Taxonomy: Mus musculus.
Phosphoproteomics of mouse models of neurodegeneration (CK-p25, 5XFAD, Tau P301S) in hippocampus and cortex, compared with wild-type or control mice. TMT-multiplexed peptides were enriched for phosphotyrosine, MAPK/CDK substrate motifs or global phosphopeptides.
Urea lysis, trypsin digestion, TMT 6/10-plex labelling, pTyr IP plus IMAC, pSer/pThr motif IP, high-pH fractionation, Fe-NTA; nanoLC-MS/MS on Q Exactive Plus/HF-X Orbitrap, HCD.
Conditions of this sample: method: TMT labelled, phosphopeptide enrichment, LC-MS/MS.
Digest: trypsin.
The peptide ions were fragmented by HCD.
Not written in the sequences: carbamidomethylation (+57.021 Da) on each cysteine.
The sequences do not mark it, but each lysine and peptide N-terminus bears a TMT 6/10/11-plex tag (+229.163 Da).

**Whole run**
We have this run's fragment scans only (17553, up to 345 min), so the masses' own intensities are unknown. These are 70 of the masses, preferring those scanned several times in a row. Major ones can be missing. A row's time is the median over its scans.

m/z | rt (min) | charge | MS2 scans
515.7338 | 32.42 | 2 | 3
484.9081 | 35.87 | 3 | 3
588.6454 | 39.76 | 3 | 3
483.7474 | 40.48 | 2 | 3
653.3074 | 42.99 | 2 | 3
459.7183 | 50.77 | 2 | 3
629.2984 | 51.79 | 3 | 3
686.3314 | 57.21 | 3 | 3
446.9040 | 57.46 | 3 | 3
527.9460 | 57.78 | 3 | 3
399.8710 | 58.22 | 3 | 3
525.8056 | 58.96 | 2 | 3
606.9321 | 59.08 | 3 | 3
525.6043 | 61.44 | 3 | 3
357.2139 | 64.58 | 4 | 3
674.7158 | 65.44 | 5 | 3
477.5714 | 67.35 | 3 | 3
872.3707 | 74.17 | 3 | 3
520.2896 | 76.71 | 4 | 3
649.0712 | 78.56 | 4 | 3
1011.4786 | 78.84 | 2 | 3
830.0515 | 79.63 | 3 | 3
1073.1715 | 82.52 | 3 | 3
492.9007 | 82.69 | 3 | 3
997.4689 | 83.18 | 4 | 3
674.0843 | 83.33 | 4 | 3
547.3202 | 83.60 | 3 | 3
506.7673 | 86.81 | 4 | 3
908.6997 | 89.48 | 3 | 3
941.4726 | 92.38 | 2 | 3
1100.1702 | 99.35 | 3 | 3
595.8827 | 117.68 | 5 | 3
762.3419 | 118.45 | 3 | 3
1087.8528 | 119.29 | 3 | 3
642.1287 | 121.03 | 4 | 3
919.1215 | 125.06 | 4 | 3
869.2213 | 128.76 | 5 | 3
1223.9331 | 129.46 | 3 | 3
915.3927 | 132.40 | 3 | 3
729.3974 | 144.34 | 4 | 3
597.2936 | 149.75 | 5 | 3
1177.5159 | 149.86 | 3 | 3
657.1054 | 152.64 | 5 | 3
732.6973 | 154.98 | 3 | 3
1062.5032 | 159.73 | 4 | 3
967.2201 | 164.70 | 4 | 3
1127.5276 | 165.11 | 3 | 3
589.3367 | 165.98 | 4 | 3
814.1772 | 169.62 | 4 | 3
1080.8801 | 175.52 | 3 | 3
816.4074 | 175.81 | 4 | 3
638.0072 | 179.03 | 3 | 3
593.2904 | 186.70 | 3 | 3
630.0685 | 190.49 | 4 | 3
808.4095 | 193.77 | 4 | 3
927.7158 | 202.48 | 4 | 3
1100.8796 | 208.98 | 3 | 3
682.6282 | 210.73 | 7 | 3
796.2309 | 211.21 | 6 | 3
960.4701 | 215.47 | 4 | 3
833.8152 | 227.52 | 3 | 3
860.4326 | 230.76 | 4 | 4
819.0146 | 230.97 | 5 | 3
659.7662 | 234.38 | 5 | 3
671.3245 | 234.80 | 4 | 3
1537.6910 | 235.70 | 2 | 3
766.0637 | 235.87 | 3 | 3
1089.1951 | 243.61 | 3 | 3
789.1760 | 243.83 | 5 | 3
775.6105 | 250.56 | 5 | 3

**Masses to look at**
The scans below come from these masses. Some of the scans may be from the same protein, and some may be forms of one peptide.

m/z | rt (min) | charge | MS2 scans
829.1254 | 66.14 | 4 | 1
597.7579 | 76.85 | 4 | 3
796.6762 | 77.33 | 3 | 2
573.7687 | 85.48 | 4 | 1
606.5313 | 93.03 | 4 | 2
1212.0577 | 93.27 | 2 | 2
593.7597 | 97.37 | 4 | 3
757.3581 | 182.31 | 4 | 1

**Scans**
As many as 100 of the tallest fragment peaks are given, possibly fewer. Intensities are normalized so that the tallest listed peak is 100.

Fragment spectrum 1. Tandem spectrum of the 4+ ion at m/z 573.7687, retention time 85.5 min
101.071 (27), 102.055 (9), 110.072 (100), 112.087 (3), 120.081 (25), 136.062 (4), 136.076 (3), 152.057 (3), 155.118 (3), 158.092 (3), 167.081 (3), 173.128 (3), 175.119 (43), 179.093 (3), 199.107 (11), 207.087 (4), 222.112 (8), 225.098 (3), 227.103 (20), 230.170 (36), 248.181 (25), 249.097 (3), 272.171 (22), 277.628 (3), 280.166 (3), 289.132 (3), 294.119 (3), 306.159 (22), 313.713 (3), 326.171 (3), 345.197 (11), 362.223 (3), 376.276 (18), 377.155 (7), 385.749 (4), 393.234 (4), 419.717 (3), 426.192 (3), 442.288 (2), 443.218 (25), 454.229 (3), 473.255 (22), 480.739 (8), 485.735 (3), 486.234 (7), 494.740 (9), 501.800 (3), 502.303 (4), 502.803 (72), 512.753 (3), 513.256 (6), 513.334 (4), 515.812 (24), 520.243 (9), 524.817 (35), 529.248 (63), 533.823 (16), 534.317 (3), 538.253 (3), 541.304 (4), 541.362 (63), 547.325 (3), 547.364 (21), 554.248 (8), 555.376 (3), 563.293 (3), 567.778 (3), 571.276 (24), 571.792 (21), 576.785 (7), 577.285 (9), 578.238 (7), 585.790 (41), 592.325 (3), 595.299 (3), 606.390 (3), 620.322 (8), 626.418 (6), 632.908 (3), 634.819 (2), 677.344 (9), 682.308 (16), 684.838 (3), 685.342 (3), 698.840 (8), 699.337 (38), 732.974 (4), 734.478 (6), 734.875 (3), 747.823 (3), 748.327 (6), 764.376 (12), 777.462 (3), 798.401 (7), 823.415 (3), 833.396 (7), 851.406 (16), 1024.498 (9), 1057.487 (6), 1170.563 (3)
ID: DQFGSSHS[+79.9663]LPEVQQHMR, 95% or DQFGSS[+79.9663]HSLPEVQQHMR, 5%
Positional isomers that this scan does not fully resolve.
From: Protein piccolo (Pclo, Q9QYX7)
Explained peaks (first sequence): immonium H at 110.072; b8-H3PO4²⁺ at 529.248; y1 at 175.119; b9-H3PO4²⁺ at 585.790; y5 at 699.337; tag ion at 230.170; immonium Q at 101.071; immonium F at 120.081; y3 at 443.218; y4 at 571.276; b2 at 473.255; y2 at 306.159; PE internal at 227.103; b6 at 851.406; y5-NH3 at 682.308; b5 at 764.376; PE-CO internal at 199.107; b1 at 345.197; b7²⁺ at 494.740; immonium E at 102.055; y8 at 1024.498; b4 at 677.344; b11-H3PO4²⁺ at 698.840; y4-NH3 at 554.248; y3²⁺ at 222.112; b3 at 620.322; b8²⁺ at 578.238; b6-H2O at 833.396; y6 at 798.401; b8-H3PO4 at 1057.487; SH-H2O internal at 207.087; y2-NH3 at 289.132; y3-NH3 at 426.192; PEV internal at 326.171; a6 at 823.415; y8²⁺ at 512.753; SH internal at 225.098; b9-H3PO4 at 1170.563; y4-NH3²⁺ at 277.628; a3 at 592.325; y1-NH3 at 158.092; PEVQ internal at 454.229; immonium R-NH3 at 112.087; b7-H2O²⁺ at 485.735; b11²⁺ at 747.823

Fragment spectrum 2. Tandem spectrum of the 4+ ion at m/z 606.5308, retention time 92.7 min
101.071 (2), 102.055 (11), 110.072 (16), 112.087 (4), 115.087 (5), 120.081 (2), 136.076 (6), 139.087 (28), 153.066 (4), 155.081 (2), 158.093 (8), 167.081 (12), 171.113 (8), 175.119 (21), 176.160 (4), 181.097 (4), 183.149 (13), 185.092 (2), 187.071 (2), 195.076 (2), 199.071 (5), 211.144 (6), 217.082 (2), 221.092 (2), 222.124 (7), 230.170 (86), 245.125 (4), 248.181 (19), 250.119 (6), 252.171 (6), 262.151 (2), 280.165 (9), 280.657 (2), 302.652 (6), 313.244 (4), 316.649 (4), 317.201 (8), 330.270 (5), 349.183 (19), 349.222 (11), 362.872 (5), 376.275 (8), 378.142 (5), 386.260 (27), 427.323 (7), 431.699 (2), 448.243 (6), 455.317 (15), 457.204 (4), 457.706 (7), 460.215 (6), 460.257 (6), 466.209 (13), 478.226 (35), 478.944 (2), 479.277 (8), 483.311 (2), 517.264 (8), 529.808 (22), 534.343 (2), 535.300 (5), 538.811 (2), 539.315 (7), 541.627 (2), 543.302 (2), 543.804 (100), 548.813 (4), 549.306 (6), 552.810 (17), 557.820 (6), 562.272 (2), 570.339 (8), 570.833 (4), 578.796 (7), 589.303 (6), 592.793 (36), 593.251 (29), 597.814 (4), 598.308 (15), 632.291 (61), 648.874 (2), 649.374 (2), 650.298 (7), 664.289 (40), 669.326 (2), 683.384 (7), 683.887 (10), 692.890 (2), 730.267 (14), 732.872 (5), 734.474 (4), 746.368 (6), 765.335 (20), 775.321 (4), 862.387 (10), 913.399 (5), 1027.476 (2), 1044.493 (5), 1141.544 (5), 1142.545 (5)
ID: SMS[+79.9663]DPKPLS[+79.9663]PTADESSR, 99%
From: Protein piccolo (Pclo, Q9QYX7)
Explained peaks: b6-H3PO4²⁺ at 543.804; tag ion at 230.170; b4-H3PO4 at 632.291; y6 at 664.289; b6²⁺ at 592.793; y4 at 478.226; y5 at 593.251; y1 at 175.119; y7 at 765.335; y3 at 349.183; PK internal at 455.317; b4 at 730.267; PL-CO internal at 183.149; y9-H3PO4²⁺ at 466.209; immonium E at 102.055; y8 at 862.387; b3-H3PO4 at 517.264; y1-NH3 at 158.093; b1 at 317.201; PK-CO internal at 427.323; y4-H2O at 460.215; PL internal at 211.144; b2 at 448.243; PLS[+79.9663] internal at 378.142; y11-H3PO4 13C at 1142.545; y11-H3PO4 at 1141.544; y10-H3PO4 at 1044.493; ES-H2O internal at 199.071; y2-NH3 at 245.125; immonium R-NH3 at 112.087; b8-H3PO4²⁺ 13C at 649.374; y8²⁺ at 431.699; AD internal at 187.071; ES internal at 217.082; y2 at 262.151; b8-H3PO4²⁺ at 648.874

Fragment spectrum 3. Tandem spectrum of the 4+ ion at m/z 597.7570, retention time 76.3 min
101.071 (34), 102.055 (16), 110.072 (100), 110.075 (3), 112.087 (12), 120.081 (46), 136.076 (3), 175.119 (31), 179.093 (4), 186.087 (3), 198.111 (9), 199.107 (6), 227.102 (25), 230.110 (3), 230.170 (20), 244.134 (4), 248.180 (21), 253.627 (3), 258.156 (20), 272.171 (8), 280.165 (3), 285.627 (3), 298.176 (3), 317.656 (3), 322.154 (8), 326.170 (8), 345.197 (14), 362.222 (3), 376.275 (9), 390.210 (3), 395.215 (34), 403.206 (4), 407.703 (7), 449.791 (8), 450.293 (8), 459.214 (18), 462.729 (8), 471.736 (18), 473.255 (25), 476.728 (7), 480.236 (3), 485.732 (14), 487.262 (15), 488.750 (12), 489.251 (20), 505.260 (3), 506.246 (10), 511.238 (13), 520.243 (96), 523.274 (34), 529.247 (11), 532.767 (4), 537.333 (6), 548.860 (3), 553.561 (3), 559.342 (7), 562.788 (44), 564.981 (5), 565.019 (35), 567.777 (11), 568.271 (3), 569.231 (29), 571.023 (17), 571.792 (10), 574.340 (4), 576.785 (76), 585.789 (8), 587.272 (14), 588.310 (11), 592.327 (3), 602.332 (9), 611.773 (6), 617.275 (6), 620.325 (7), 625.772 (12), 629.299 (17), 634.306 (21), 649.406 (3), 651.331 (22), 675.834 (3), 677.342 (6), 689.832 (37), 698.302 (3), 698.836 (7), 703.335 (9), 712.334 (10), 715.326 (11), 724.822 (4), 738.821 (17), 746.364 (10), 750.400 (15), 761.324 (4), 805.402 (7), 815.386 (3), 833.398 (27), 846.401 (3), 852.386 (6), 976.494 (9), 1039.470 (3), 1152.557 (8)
Against scan 1, this peptide measures about 95.95 Da heavier. Recurring here: scan 1's b1, b2, b3, b4 and y1.
ID: DQFGS[+79.9663]SHS[+79.9663]LPEVQQHM[+15.9949]R, 55% or DQFGSS[+79.9663]HS[+79.9663]LPEVQQHM[+15.9949]R, 40%
Positional isomers that this scan does not fully resolve.
From: Protein piccolo (Pclo, Q9QYX7)
Explained peaks (first sequence): immonium H at 110.072; immonium F at 120.081; y3-CH4SO at 395.215; immonium Q at 101.071; y4-CH4SO at 523.274; y1 at 175.119; b8-H3PO4²⁺ at 569.231; b6-H3PO4 at 833.398; b2 at 473.255; y5-CH4SO at 651.331; y2-CH4SO at 258.156; tag ion at 230.170; y3 at 459.214; b11-H3PO4²⁺ at 738.821; immonium E at 102.055; y6-CH4SO at 750.400; b7-H3PO4²⁺ at 485.732; y4 at 587.272; b1 at 345.197; b9-H3PO4²⁺ at 625.772; immonium R-NH3 at 112.087; y5 at 715.326; b5-H3PO4 at 746.364; y3-CH4SO²⁺ at 198.111; y8-CH4SO at 976.494; PEV internal at 326.170; y2 at 322.154; b3 at 620.325; y6²⁺ at 407.703; b13-H3PO4²⁺ at 852.386; b4 at 677.342; a3 at 592.327; y4-NH3²⁺ at 285.627; y5-NH3 at 698.302; y3²⁺ at 230.110

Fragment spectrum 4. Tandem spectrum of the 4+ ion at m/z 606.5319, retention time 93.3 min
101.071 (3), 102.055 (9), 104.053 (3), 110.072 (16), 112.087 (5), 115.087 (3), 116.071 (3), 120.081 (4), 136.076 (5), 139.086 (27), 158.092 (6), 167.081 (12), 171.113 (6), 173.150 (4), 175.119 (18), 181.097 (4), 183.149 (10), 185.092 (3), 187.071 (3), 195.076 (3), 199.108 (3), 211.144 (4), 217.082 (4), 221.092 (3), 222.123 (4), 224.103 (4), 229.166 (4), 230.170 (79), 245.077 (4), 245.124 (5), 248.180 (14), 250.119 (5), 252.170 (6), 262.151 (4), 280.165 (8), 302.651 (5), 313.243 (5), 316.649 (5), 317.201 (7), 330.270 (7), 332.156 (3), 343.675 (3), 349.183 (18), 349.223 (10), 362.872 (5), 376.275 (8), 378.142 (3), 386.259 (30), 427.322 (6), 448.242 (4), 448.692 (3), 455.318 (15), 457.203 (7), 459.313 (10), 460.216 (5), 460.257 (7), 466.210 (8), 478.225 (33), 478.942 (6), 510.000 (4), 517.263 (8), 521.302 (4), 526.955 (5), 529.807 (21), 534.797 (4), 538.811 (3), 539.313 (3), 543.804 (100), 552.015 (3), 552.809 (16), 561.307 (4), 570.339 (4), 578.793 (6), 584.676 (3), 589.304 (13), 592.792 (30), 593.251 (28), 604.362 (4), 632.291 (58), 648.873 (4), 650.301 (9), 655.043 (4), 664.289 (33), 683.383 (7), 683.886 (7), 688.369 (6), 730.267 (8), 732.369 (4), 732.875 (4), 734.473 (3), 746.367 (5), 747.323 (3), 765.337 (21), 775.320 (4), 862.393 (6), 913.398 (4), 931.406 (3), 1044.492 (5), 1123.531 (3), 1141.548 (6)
Same precursor as scan 2. Shared peaks include scan 2's y1, y2, y3, y4, y5, y6, y7 and y8.
ID: SMS[+79.9663]DPKPLS[+79.9663]PTADESSR, 99%
From: Protein piccolo (Pclo, Q9QYX7)
Explained peaks: b6-H3PO4²⁺ at 543.804; tag ion at 230.170; b4-H3PO4 at 632.291; y6 at 664.289; y4 at 478.225; b6²⁺ at 592.792; y5 at 593.251; y7 at 765.337; y3 at 349.183; y1 at 175.119; PK internal at 455.318; PL-CO internal at 183.149; immonium E at 102.055; b4 at 730.267; y9-H3PO4²⁺ at 466.210; b3-H3PO4 at 517.263; b1 at 317.201; PT-CO internal at 171.113; PK-CO internal at 427.322; y8 at 862.393; y11-H3PO4 at 1141.548; y1-NH3 at 158.092; y4-H2O at 460.216; y10-H3PO4 at 1044.492; immonium R-NH3 at 112.087; y2-NH3 at 245.124; y2 at 262.151; b8-H3PO4²⁺ at 648.873; PL internal at 211.144; b9-H3PO4²⁺ 13C at 732.875; DE internal at 245.077; b9-H3PO4²⁺ at 732.369; PT-H2O internal at 181.097; b2 at 448.242; ES internal at 217.082; PT internal at 199.108; immonium M at 104.053; y3-NH3 at 332.156; PLS[+79.9663] internal at 378.142; y9-H3PO4 at 931.406; y7-H2O at 747.323; AD internal at 187.071

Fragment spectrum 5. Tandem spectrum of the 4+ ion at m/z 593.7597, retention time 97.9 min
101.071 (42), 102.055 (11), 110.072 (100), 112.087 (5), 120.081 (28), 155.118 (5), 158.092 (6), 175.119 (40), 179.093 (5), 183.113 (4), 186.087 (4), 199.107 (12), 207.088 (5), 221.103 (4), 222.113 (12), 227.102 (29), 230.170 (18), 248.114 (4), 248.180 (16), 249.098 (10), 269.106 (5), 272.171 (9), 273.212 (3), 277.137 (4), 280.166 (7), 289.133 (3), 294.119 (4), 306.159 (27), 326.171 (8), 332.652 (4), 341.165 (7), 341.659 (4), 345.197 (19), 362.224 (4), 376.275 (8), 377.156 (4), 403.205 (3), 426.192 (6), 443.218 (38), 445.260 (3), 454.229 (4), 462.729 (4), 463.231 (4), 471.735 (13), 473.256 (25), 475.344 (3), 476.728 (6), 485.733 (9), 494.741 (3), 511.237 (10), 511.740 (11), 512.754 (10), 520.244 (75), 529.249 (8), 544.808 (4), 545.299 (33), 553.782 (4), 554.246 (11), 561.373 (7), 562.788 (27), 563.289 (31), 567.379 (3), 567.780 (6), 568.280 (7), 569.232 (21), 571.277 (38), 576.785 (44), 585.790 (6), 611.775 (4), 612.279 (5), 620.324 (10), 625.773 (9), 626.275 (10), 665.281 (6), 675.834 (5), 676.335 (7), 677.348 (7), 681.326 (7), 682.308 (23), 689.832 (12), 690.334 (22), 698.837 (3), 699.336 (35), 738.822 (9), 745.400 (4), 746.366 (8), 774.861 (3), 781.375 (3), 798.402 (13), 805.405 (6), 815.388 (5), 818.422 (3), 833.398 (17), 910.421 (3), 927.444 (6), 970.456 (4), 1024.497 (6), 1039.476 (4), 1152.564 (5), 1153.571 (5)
Against scan 1, this peptide measures about 79.96 Da heavier. Shared peaks include scan 1's y2, y3, y3²⁺, y4, y5, y6, y8 and y8²⁺.
ID: DQFGS[+79.9663]SHS[+79.9663]LPEVQQHMR, 60% or DQFGSS[+79.9663]HS[+79.9663]LPEVQQHMR, 35%
Positional isomers that this scan does not fully resolve.
From: Protein piccolo (Pclo, Q9QYX7)
Explained peaks (first sequence): immonium H at 110.072; immonium Q at 101.071; y1 at 175.119; y3 at 443.218; y4 at 571.277; y5 at 699.336; PE internal at 227.102; immonium F at 120.081; y2 at 306.159; b2 at 473.256; y5-NH3 at 682.308; b8-H3PO4²⁺ at 569.232; b1 at 345.197; tag ion at 230.170; b6-H3PO4 at 833.398; y6 at 798.402; y3²⁺ at 222.113; PE-CO internal at 199.107; immonium E at 102.055; y4-NH3 at 554.246; y8²⁺ at 512.754; b9-H3PO4²⁺ 13C at 626.275; b3 at 620.324; b7-H3PO4²⁺ at 485.733; b11-H3PO4²⁺ at 738.822; b9-H3PO4²⁺ at 625.773; b5-H3PO4 at 746.366; PEV internal at 326.171; b4 at 677.348; y7 at 927.444; y3-NH3 at 426.192; y1-NH3 at 158.092; y8 at 1024.497; immonium R-NH3 at 112.087; HM internal at 269.106; PEVQ internal at 454.229; y5-NH3²⁺ at 341.659; b7-H3PO4 at 970.456; y7-NH3 at 910.421; y2-NH3 at 289.133; a2 at 445.260; y6-NH3 at 781.375

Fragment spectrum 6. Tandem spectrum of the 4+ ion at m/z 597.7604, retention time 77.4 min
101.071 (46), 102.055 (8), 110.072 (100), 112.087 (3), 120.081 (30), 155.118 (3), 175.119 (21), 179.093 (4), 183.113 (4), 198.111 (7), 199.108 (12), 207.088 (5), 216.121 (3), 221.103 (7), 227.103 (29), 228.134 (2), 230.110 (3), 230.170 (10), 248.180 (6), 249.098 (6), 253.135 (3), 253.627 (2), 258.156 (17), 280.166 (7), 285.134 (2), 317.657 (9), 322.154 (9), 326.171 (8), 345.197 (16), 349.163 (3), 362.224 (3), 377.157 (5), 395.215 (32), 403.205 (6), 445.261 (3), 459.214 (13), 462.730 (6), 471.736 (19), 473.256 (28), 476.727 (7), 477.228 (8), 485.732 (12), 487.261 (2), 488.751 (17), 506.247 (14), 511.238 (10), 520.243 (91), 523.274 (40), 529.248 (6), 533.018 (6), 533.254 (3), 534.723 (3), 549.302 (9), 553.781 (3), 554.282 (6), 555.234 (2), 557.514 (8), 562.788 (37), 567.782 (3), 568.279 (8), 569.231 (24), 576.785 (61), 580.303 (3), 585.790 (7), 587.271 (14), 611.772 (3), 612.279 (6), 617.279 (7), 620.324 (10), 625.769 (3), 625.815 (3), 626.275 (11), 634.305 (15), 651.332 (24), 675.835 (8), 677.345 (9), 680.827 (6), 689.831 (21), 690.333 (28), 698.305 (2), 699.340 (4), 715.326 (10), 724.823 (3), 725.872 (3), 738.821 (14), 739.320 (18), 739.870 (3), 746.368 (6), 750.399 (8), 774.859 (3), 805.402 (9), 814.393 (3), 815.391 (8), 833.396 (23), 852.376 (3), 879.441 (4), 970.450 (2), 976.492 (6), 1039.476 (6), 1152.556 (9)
Compared with scan 1, this peptide measures about 95.97 Da heavier. Recurring here: scan 1's b1, b2, b3, b4 and y1.
ID: DQFGS[+79.9663]SHS[+79.9663]LPEVQQHM[+15.9949]R, 60% or DQFGSS[+79.9663]HS[+79.9663]LPEVQQHM[+15.9949]R, 40%
Positional isomers that this scan does not fully resolve.
From: Protein piccolo (Pclo, Q9QYX7)
Explained peaks (first sequence): immonium H at 110.072; immonium Q at 101.071; y4-CH4SO at 523.274; y3-CH4SO at 395.215; immonium F at 120.081; b2 at 473.256; b8-H3PO4²⁺ at 569.231; y5-CH4SO at 651.332; b6-H3PO4 at 833.396; y1 at 175.119; b11-H3PO4²⁺ 13C at 739.320; y2-CH4SO at 258.156; b1 at 345.197; y4 at 587.271; b11-H3PO4²⁺ at 738.821; y3 at 459.214; b7-H3PO4²⁺ at 485.732; tag ion at 230.170; y5 at 715.326; b3 at 620.324; b4 at 677.345; y2 at 322.154; PEV internal at 326.171; y6-CH4SO at 750.399; immonium E at 102.055; y3-CH4SO²⁺ at 198.111; b5-H3PO4 at 746.368; y8-CH4SO at 976.492; y7-CH4SO at 879.441; y3²⁺ at 230.110; b9-H3PO4²⁺ at 625.769; immonium R-NH3 at 112.087; b7²⁺ at 534.723; y6 at 814.393; a2 at 445.261; b7-H3PO4 at 970.450; y5-NH3 at 698.305

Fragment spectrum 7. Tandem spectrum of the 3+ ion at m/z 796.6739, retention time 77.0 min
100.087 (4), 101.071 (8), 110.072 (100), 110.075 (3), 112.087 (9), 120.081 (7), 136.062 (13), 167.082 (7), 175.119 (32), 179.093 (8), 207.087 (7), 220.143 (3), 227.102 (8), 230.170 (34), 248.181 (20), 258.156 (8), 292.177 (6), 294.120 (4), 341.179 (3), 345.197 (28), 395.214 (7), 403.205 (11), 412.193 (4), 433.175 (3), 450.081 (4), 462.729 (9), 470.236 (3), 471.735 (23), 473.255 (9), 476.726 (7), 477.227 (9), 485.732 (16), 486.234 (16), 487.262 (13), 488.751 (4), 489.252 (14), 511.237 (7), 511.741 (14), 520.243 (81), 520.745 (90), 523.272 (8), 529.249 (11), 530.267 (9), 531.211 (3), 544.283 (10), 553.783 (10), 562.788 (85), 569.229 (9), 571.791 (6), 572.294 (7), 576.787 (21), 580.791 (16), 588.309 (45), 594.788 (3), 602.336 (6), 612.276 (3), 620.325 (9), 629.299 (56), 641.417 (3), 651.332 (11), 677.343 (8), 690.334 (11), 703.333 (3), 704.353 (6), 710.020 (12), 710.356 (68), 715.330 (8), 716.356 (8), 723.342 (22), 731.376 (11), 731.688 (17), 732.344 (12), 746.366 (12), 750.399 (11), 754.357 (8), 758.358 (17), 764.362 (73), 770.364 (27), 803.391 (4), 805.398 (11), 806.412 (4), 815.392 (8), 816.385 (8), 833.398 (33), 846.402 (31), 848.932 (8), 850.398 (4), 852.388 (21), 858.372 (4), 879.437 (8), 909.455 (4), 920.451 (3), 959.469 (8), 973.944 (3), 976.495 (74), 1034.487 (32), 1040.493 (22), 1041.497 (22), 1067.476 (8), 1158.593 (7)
Compared with scan 1, this peptide measures about 95.95 Da heavier. The peaks in common include that scan's b1, b2, b3, b4 and y1.
ID: DQFGS[+79.9663]SHS[+79.9663]LPEVQQHM[+15.9949]R, 65% or DQFGSS[+79.9663]HS[+79.9663]LPEVQQHM[+15.9949]R, 35%
Positional isomers that this scan does not fully resolve.
From: Protein piccolo (Pclo, Q9QYX7)
Explained peaks (first sequence): immonium H at 110.072; y8²⁺ at 520.745; y8-CH4SO at 976.495; tag ion at 230.170; b6-H3PO4 at 833.398; y1 at 175.119; b1 at 345.197; y8 13C at 1041.497; y8 at 1040.493; b13-H3PO4²⁺ at 852.388; b7-H3PO4²⁺ 13C at 486.234; b7-H3PO4²⁺ at 485.732; y8-H2O²⁺ at 511.741; b5-H3PO4 at 746.366; y6-CH4SO at 750.399; y5-CH4SO at 651.332; b8-H3PO4²⁺ at 569.229; b2 at 473.255; immonium R-NH3 at 112.087; b3 at 620.325; immonium Q at 101.071; y2-CH4SO at 258.156; y4-CH4SO at 523.272; y7-CH4SO at 879.437; y5 at 715.330; b4 at 677.343; immonium F at 120.081; y3-CH4SO at 395.214; y8-CH4SO²⁺ at 488.751

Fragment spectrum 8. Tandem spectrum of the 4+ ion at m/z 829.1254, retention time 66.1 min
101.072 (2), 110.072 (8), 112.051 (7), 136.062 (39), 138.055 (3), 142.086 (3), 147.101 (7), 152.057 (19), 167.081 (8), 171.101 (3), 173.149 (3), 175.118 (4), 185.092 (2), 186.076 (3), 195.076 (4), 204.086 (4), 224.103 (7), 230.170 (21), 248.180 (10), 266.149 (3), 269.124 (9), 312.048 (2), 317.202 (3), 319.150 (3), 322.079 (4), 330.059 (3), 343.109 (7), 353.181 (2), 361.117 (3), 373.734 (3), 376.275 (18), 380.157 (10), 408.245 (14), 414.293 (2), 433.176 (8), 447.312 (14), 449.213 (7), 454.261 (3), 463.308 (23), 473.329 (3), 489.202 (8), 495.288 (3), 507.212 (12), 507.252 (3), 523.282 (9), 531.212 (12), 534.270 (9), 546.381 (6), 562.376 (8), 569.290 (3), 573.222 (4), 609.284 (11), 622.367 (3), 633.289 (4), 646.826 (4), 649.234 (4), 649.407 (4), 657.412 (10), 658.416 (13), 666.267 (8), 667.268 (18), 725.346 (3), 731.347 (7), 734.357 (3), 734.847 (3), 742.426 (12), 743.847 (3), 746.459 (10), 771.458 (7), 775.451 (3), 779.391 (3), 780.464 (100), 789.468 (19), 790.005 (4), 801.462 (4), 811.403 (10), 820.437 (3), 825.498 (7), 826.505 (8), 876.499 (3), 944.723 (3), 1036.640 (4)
ID: GAHAHSGPTSAGSSS[+79.9663]VPS[+79.9663]PGQPGS[+79.9663]PSVSK, 15% or GAHAHSGPTSAGSS[+79.9663]SVPS[+79.9663]PGQPGS[+79.9663]PSVSK, 10% or GAHAHSGPTSAGS[+79.9663]SSVPS[+79.9663]PGQPGS[+79.9663]PSVSK, 10% or GAHAHSGPTS[+79.9663]AGSSSVPS[+79.9663]PGQPGS[+79.9663]PSVSK, 5%
Positional isomers that this scan does not fully resolve.
From: Protein piccolo (Pclo, Q9QYX7), if the peptide is right
Explained peaks (first sequence): y2 at 463.308; tag ion at 230.170; y1 at 376.275; y6-H3PO4²⁺ at 408.245; y5 at 746.459; y8²⁺ at 534.270; y3 at 562.376; immonium H at 110.072; y4 at 649.407; y5²⁺ at 373.734; b3 at 495.288; immonium Q at 101.072

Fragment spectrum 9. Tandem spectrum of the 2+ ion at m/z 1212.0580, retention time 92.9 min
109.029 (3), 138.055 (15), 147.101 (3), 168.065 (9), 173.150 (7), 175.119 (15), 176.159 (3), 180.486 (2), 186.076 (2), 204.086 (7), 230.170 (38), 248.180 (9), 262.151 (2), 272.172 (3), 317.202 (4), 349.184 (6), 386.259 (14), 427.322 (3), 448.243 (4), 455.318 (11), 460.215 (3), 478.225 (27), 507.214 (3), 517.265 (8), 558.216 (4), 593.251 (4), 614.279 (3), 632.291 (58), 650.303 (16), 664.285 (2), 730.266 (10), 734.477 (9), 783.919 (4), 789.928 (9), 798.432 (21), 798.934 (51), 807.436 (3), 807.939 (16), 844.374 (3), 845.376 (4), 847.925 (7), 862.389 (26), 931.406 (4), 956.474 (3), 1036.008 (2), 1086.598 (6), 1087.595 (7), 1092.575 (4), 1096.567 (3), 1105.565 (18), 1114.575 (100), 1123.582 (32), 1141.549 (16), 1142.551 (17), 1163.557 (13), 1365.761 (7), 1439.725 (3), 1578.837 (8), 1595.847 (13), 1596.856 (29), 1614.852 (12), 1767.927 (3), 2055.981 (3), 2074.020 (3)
The same neutral mass as scan 4, at another charge and at about the same time. The peaks in common include scan 4's b4, y1, y2, y3, y4, y5, y6 and y8.
ID: SMS[+79.9663]DPKPLS[+79.9663]PTADESSR, 99%
From: Protein piccolo (Pclo, Q9QYX7)
Explained peaks: b4-H3PO4 at 632.291; tag ion at 230.170; y4 at 478.225; y8 at 862.389; y13-H3PO4²⁺ at 798.432; y11-H3PO4 13C at 1142.551; y11-H3PO4 at 1141.549; y1 at 175.119; y13-H3PO4 at 1595.847; b4 at 730.266; b3-H3PO4 at 517.265; b6-H3PO4 13C at 1087.595; y3 at 349.184; b6-H3PO4 at 1086.598; b1 at 317.202; b2 at 448.243; y5 at 593.251; y9-H3PO4 at 931.406; y4-H2O at 460.215; y8-H2O at 844.374; y6 at 664.285; y2 at 262.151

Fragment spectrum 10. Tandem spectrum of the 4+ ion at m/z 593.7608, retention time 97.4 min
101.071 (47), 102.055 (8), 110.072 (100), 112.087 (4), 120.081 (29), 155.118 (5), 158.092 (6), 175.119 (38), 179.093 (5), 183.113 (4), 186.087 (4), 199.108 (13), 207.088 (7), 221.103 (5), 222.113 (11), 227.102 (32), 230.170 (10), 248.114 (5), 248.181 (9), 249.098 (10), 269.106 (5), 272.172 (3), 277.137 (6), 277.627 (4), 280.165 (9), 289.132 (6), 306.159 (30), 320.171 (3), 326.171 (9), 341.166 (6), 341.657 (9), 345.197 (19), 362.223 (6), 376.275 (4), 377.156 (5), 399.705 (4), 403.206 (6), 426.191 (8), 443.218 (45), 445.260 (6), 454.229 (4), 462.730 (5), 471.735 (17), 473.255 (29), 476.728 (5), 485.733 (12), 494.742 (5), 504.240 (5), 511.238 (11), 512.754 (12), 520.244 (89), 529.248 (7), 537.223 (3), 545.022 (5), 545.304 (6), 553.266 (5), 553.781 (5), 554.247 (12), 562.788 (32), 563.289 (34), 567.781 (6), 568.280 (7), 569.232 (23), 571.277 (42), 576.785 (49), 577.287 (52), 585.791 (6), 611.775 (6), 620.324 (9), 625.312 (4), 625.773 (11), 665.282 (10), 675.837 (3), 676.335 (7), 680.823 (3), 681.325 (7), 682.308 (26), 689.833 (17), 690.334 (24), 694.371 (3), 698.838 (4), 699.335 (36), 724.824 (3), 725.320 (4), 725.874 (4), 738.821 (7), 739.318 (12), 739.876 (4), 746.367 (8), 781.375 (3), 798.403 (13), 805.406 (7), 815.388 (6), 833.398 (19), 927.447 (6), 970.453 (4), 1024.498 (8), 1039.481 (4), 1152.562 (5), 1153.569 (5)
Relative to scan 1, this peptide measures about 79.97 Da heavier. Recurring here: that scan's y2, y3, y3²⁺, y4, y5, y6, y8 and y8²⁺.
ID: DQFGS[+79.9663]SHS[+79.9663]LPEVQQHMR, 60% or DQFGSS[+79.9663]HS[+79.9663]LPEVQQHMR, 40%
Positional isomers that this scan does not fully resolve.
From: Protein piccolo (Pclo, Q9QYX7)
Explained peaks (first sequence): immonium H at 110.072; immonium Q at 101.071; y3 at 443.218; y4 at 571.277; y1 at 175.119; y5 at 699.335; PE internal at 227.102; y2 at 306.159; b2 at 473.255; immonium F at 120.081; y5-NH3 at 682.308; b8-H3PO4²⁺ at 569.232; b6-H3PO4 at 833.398; b1 at 345.197; PE-CO internal at 199.108; y6 at 798.403; y8²⁺ at 512.754; b7-H3PO4²⁺ at 485.733; b11-H3PO4²⁺ 13C at 739.318; y4-NH3 at 554.247; b9-H3PO4²⁺ at 625.773; y3²⁺ at 222.113; tag ion at 230.170; y5-NH3²⁺ at 341.657; b3 at 620.324; PEV internal at 326.171; y8 at 1024.498; b5-H3PO4 at 746.367; y3-NH3 at 426.191; immonium E at 102.055; b11-H3PO4²⁺ at 738.821; y7 at 927.447; y2-NH3 at 289.132; a2 at 445.260; y1-NH3 at 158.092; HM internal at 269.106; y4-H2O at 553.266; y8-NH3²⁺ at 504.240; PEVQ internal at 454.229; immonium R-NH3 at 112.087; y6²⁺ at 399.705; y4-NH3²⁺ at 277.627; b7-H3PO4 at 970.453; y6-NH3 at 781.375

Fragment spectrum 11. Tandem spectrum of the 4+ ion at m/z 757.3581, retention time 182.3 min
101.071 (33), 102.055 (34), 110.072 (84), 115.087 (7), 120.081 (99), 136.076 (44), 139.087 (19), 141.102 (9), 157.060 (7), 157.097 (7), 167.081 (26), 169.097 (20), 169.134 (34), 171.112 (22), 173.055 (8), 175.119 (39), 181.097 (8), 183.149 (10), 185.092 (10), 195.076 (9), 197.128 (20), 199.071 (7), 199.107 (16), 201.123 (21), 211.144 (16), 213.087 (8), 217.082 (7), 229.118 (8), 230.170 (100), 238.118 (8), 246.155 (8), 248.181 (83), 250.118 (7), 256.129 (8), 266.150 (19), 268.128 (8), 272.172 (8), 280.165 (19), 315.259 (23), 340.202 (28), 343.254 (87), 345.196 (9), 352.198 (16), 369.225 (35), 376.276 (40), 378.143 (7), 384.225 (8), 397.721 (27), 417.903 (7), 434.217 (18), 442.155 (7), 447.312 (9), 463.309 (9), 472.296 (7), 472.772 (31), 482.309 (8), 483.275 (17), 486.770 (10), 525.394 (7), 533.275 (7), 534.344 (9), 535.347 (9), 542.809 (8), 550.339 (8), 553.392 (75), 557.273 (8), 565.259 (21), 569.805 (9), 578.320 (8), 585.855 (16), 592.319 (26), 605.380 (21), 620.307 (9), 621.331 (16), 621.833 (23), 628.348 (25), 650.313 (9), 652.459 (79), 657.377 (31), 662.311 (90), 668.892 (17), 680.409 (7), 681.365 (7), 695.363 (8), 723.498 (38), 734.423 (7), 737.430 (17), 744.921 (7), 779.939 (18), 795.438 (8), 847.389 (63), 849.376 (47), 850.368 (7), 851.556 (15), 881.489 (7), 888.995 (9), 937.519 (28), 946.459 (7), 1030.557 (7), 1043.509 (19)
ID: IPIVAQNS[+79.9663]EEES[+79.9663]PLSPVGQPMGMAR, 40% or IPIVAQNSEEES[+79.9663]PLS[+79.9663]PVGQPMGMAR, 30% or IPIVAQNS[+79.9663]EEESPLS[+79.9663]PVGQPMGMAR, 25%
Positional isomers that this scan does not fully resolve.
From: Protein piccolo (Pclo, Q9QYX7)
Explained peaks (first sequence): tag ion at 230.170; y6 at 662.311; b1 at 343.254; b4 at 652.459; b3 at 553.392; y8 at 847.389; y1 at 175.119; b5 at 723.498; immonium E at 102.055; immonium Q at 101.071; a1 at 315.259; y5 at 565.259; y10 at 1043.509; y4 at 434.217; b6 at 851.556; y2 at 246.155; S[+79.9663]PL internal at 378.143; a3 at 525.394; y9 at 946.459

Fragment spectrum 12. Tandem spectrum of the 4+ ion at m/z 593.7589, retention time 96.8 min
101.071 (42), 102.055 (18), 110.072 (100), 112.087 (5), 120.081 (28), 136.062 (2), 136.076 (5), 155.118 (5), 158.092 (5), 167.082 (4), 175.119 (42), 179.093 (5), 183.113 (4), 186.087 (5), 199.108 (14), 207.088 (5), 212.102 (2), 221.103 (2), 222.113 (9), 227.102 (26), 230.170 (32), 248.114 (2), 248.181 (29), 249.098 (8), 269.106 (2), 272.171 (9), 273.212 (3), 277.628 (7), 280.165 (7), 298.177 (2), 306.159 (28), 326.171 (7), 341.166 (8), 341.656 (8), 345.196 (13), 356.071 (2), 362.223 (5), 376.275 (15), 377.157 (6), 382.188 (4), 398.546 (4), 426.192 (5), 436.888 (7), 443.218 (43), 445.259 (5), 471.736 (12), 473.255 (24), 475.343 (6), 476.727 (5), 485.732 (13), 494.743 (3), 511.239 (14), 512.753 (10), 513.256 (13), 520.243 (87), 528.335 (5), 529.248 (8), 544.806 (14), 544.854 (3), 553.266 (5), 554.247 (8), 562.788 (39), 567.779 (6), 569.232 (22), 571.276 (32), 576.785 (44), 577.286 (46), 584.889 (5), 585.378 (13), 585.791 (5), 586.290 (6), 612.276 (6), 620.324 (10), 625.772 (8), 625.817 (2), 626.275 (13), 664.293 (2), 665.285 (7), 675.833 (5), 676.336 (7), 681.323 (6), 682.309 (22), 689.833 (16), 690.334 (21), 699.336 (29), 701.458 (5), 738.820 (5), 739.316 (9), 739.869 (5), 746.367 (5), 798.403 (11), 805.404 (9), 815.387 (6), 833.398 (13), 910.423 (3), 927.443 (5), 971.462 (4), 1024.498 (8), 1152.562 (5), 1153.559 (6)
Relative to scan 1, this peptide measures about 79.96 Da heavier. Shared peaks include scan 1's y2, y3, y3²⁺, y4, y5, y6, y8 and y8²⁺.
ID: DQFGS[+79.9663]SHS[+79.9663]LPEVQQHMR, 55% or DQFGSS[+79.9663]HS[+79.9663]LPEVQQHMR, 40%
Positional isomers that this scan does not fully resolve.
From: Protein piccolo (Pclo, Q9QYX7)
Explained peaks (first sequence): immonium H at 110.072; y3 at 443.218; immonium Q at 101.071; y1 at 175.119; tag ion at 230.170; y4 at 571.276; y5 at 699.336; y2 at 306.159; immonium F at 120.081; PE internal at 227.102; b2 at 473.255; y5-NH3 at 682.309; b8-H3PO4²⁺ at 569.232; immonium E at 102.055; PE-CO internal at 199.108; b7-H3PO4²⁺ at 485.732; b6-H3PO4 at 833.398; b1 at 345.196; y6 at 798.403; b3 at 620.324; y8²⁺ at 512.753; y3²⁺ at 222.113; b9-H3PO4²⁺ at 625.772; y8 at 1024.498; y4-NH3 at 554.247; y5-NH3²⁺ at 341.656; y4-NH3²⁺ at 277.628; PEV internal at 326.171; a2 at 445.259; immonium R-NH3 at 112.087; y4-H2O at 553.266; y1-NH3 at 158.092; b5-H3PO4 at 746.367; y7 at 927.443; y3-NH3 at 426.192; b11-H3PO4²⁺ at 738.820; y7-NH3 at 910.423; HM internal at 269.106

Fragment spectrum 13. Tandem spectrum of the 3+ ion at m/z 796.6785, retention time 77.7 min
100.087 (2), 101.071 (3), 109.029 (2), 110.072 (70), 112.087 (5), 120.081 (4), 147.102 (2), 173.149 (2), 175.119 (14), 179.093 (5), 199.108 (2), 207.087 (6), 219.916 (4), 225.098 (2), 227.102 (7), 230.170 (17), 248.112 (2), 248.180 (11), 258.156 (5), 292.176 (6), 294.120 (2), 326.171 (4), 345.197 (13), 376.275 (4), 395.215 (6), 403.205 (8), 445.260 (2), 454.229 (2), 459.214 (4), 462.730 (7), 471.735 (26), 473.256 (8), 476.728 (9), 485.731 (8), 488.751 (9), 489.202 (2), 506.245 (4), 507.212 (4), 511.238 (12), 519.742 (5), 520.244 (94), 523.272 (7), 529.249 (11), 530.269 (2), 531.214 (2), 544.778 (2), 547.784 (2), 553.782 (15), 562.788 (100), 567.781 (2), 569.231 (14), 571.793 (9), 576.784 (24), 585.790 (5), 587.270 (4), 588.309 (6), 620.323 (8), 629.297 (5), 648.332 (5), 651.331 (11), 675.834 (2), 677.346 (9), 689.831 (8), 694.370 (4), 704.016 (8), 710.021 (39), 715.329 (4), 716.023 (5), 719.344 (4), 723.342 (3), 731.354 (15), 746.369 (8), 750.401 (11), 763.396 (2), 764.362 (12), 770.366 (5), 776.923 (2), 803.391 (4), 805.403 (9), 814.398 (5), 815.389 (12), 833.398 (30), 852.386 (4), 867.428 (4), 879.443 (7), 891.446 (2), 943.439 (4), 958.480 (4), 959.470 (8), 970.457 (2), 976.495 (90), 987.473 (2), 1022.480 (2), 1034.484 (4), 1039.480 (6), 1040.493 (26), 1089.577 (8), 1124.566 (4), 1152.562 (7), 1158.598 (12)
Against scan 1, the neutral mass is about 95.97 Da heavier. The peaks in common include scan 1's b1, b2, b3, b4 and y1.
ID: DQFGS[+79.9663]SHS[+79.9663]LPEVQQHM[+15.9949]R, 65% or DQFGSS[+79.9663]HS[+79.9663]LPEVQQHM[+15.9949]R, 35%
Positional isomers that this scan does not fully resolve.
From: Protein piccolo (Pclo, Q9QYX7)
Explained peaks (first sequence): y8-CH4SO at 976.495; immonium H at 110.072; b6-H3PO4 at 833.398; y8 at 1040.493; tag ion at 230.170; y1 at 175.119; b8-H3PO4²⁺ at 569.231; b1 at 345.197; y6-CH4SO at 750.401; y5-CH4SO at 651.331; b4 at 677.346; b5-H3PO4 at 746.369; b2 at 473.256; b7-H3PO4²⁺ at 485.731; y9-CH4SO at 1089.577; b3 at 620.323; y7-CH4SO at 879.443; y4-CH4SO at 523.272; y3-CH4SO at 395.215; immonium R-NH3 at 112.087; y2-CH4SO at 258.156; y6 at 814.398; y5 at 715.329; y3 at 459.214; b13-H3PO4²⁺ at 852.386; PEVQQH internal at 719.344; y7 at 943.439; immonium F at 120.081; y4 at 587.270; PEV internal at 326.171; immonium Q at 101.071; y8-H2O at 1022.480; PEVQ internal at 454.229; b7-H3PO4 at 970.457; a2 at 445.260

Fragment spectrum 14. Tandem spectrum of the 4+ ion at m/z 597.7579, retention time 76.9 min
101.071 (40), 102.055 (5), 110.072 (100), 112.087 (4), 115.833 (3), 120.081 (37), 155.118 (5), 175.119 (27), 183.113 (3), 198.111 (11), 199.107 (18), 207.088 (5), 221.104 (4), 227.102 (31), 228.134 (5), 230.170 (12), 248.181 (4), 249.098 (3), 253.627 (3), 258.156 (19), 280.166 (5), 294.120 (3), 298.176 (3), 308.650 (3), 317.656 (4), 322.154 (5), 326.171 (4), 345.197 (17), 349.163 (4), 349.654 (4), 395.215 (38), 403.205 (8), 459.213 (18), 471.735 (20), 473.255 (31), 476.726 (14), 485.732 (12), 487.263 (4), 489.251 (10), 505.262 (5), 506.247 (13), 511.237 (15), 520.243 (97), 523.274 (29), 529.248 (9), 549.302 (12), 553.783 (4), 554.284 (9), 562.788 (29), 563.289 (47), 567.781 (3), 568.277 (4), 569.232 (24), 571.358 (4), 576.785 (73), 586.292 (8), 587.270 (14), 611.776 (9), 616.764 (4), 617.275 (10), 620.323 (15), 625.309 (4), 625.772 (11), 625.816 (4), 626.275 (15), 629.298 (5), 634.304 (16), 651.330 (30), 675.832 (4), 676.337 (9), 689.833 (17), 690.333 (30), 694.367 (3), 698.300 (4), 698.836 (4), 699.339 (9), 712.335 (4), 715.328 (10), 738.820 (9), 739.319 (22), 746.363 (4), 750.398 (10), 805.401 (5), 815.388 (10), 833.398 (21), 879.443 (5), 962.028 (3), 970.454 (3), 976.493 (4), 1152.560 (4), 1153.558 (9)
Against scan 1, this peptide measures about 95.96 Da heavier. Shared peaks include that scan's b1, b2, b3 and y1.
ID: DQFGS[+79.9663]SHS[+79.9663]LPEVQQHM[+15.9949]R, 65% or DQFGSS[+79.9663]HS[+79.9663]LPEVQQHM[+15.9949]R, 35%
Positional isomers that this scan does not fully resolve.
From: Protein piccolo (Pclo, Q9QYX7)
Explained peaks (first sequence): immonium H at 110.072; immonium Q at 101.071; y3-CH4SO at 395.215; immonium F at 120.081; b2 at 473.255; y5-CH4SO at 651.330; y4-CH4SO at 523.274; y1 at 175.119; b8-H3PO4²⁺ at 569.232; b6-H3PO4 at 833.398; y2-CH4SO at 258.156; y3 at 459.213; b1 at 345.197; b3 at 620.323; b9-H3PO4²⁺ 13C at 626.275; y4 at 587.270; b7-H3PO4²⁺ at 485.732; tag ion at 230.170; b9-H3PO4²⁺ at 625.772; y5 at 715.328; y6-CH4SO at 750.398; b11-H3PO4²⁺ at 738.820; y2 at 322.154; y7-CH4SO at 879.443; immonium E at 102.055; b5-H3PO4 at 746.363; y8-CH4SO at 976.493; immonium R-NH3 at 112.087; y5-NH3 at 698.300; y5-NH3²⁺ at 349.654; PEV internal at 326.171; b7-H3PO4 at 970.454

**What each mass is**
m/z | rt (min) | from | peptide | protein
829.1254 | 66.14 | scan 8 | GAHAHSGPTSAGSSS[+79.9663]VPS[+79.9663]PGQPGS[+79.9663]PSVSK (only a guess) | Pclo, if the peptide is right
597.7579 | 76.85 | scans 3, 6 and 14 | DQFGS[+79.9663]SHS[+79.9663]LPEVQQHM[+15.9949]R (site uncertain) | Pclo
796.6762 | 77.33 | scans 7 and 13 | DQFGS[+79.9663]SHS[+79.9663]LPEVQQHM[+15.9949]R (site uncertain) | Pclo
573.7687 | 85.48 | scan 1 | DQFGSSHS[+79.9663]LPEVQQHMR (site uncertain) | Pclo
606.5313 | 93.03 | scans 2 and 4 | SMS[+79.9663]DPKPLS[+79.9663]PTADESSR | Pclo
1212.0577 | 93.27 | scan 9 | SMS[+79.9663]DPKPLS[+79.9663]PTADESSR | Pclo
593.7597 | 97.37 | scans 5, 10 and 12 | DQFGS[+79.9663]SHS[+79.9663]LPEVQQHMR (site uncertain) | Pclo
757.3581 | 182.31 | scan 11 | IPIVAQNS[+79.9663]EEES[+79.9663]PLSPVGQPMGMAR (site uncertain) | Pclo

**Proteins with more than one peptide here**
- Scans 1, 2, 3, 4, 5, 6, 7, 9, 10, 11, 12, 13 and 14: 3 peptides of Protein piccolo (Pclo, Q9QYX7). These scans cover residues 3608-3624, 4279-4303 and 4318-4334 of its 5068 residues. Scan 8 may belong here too.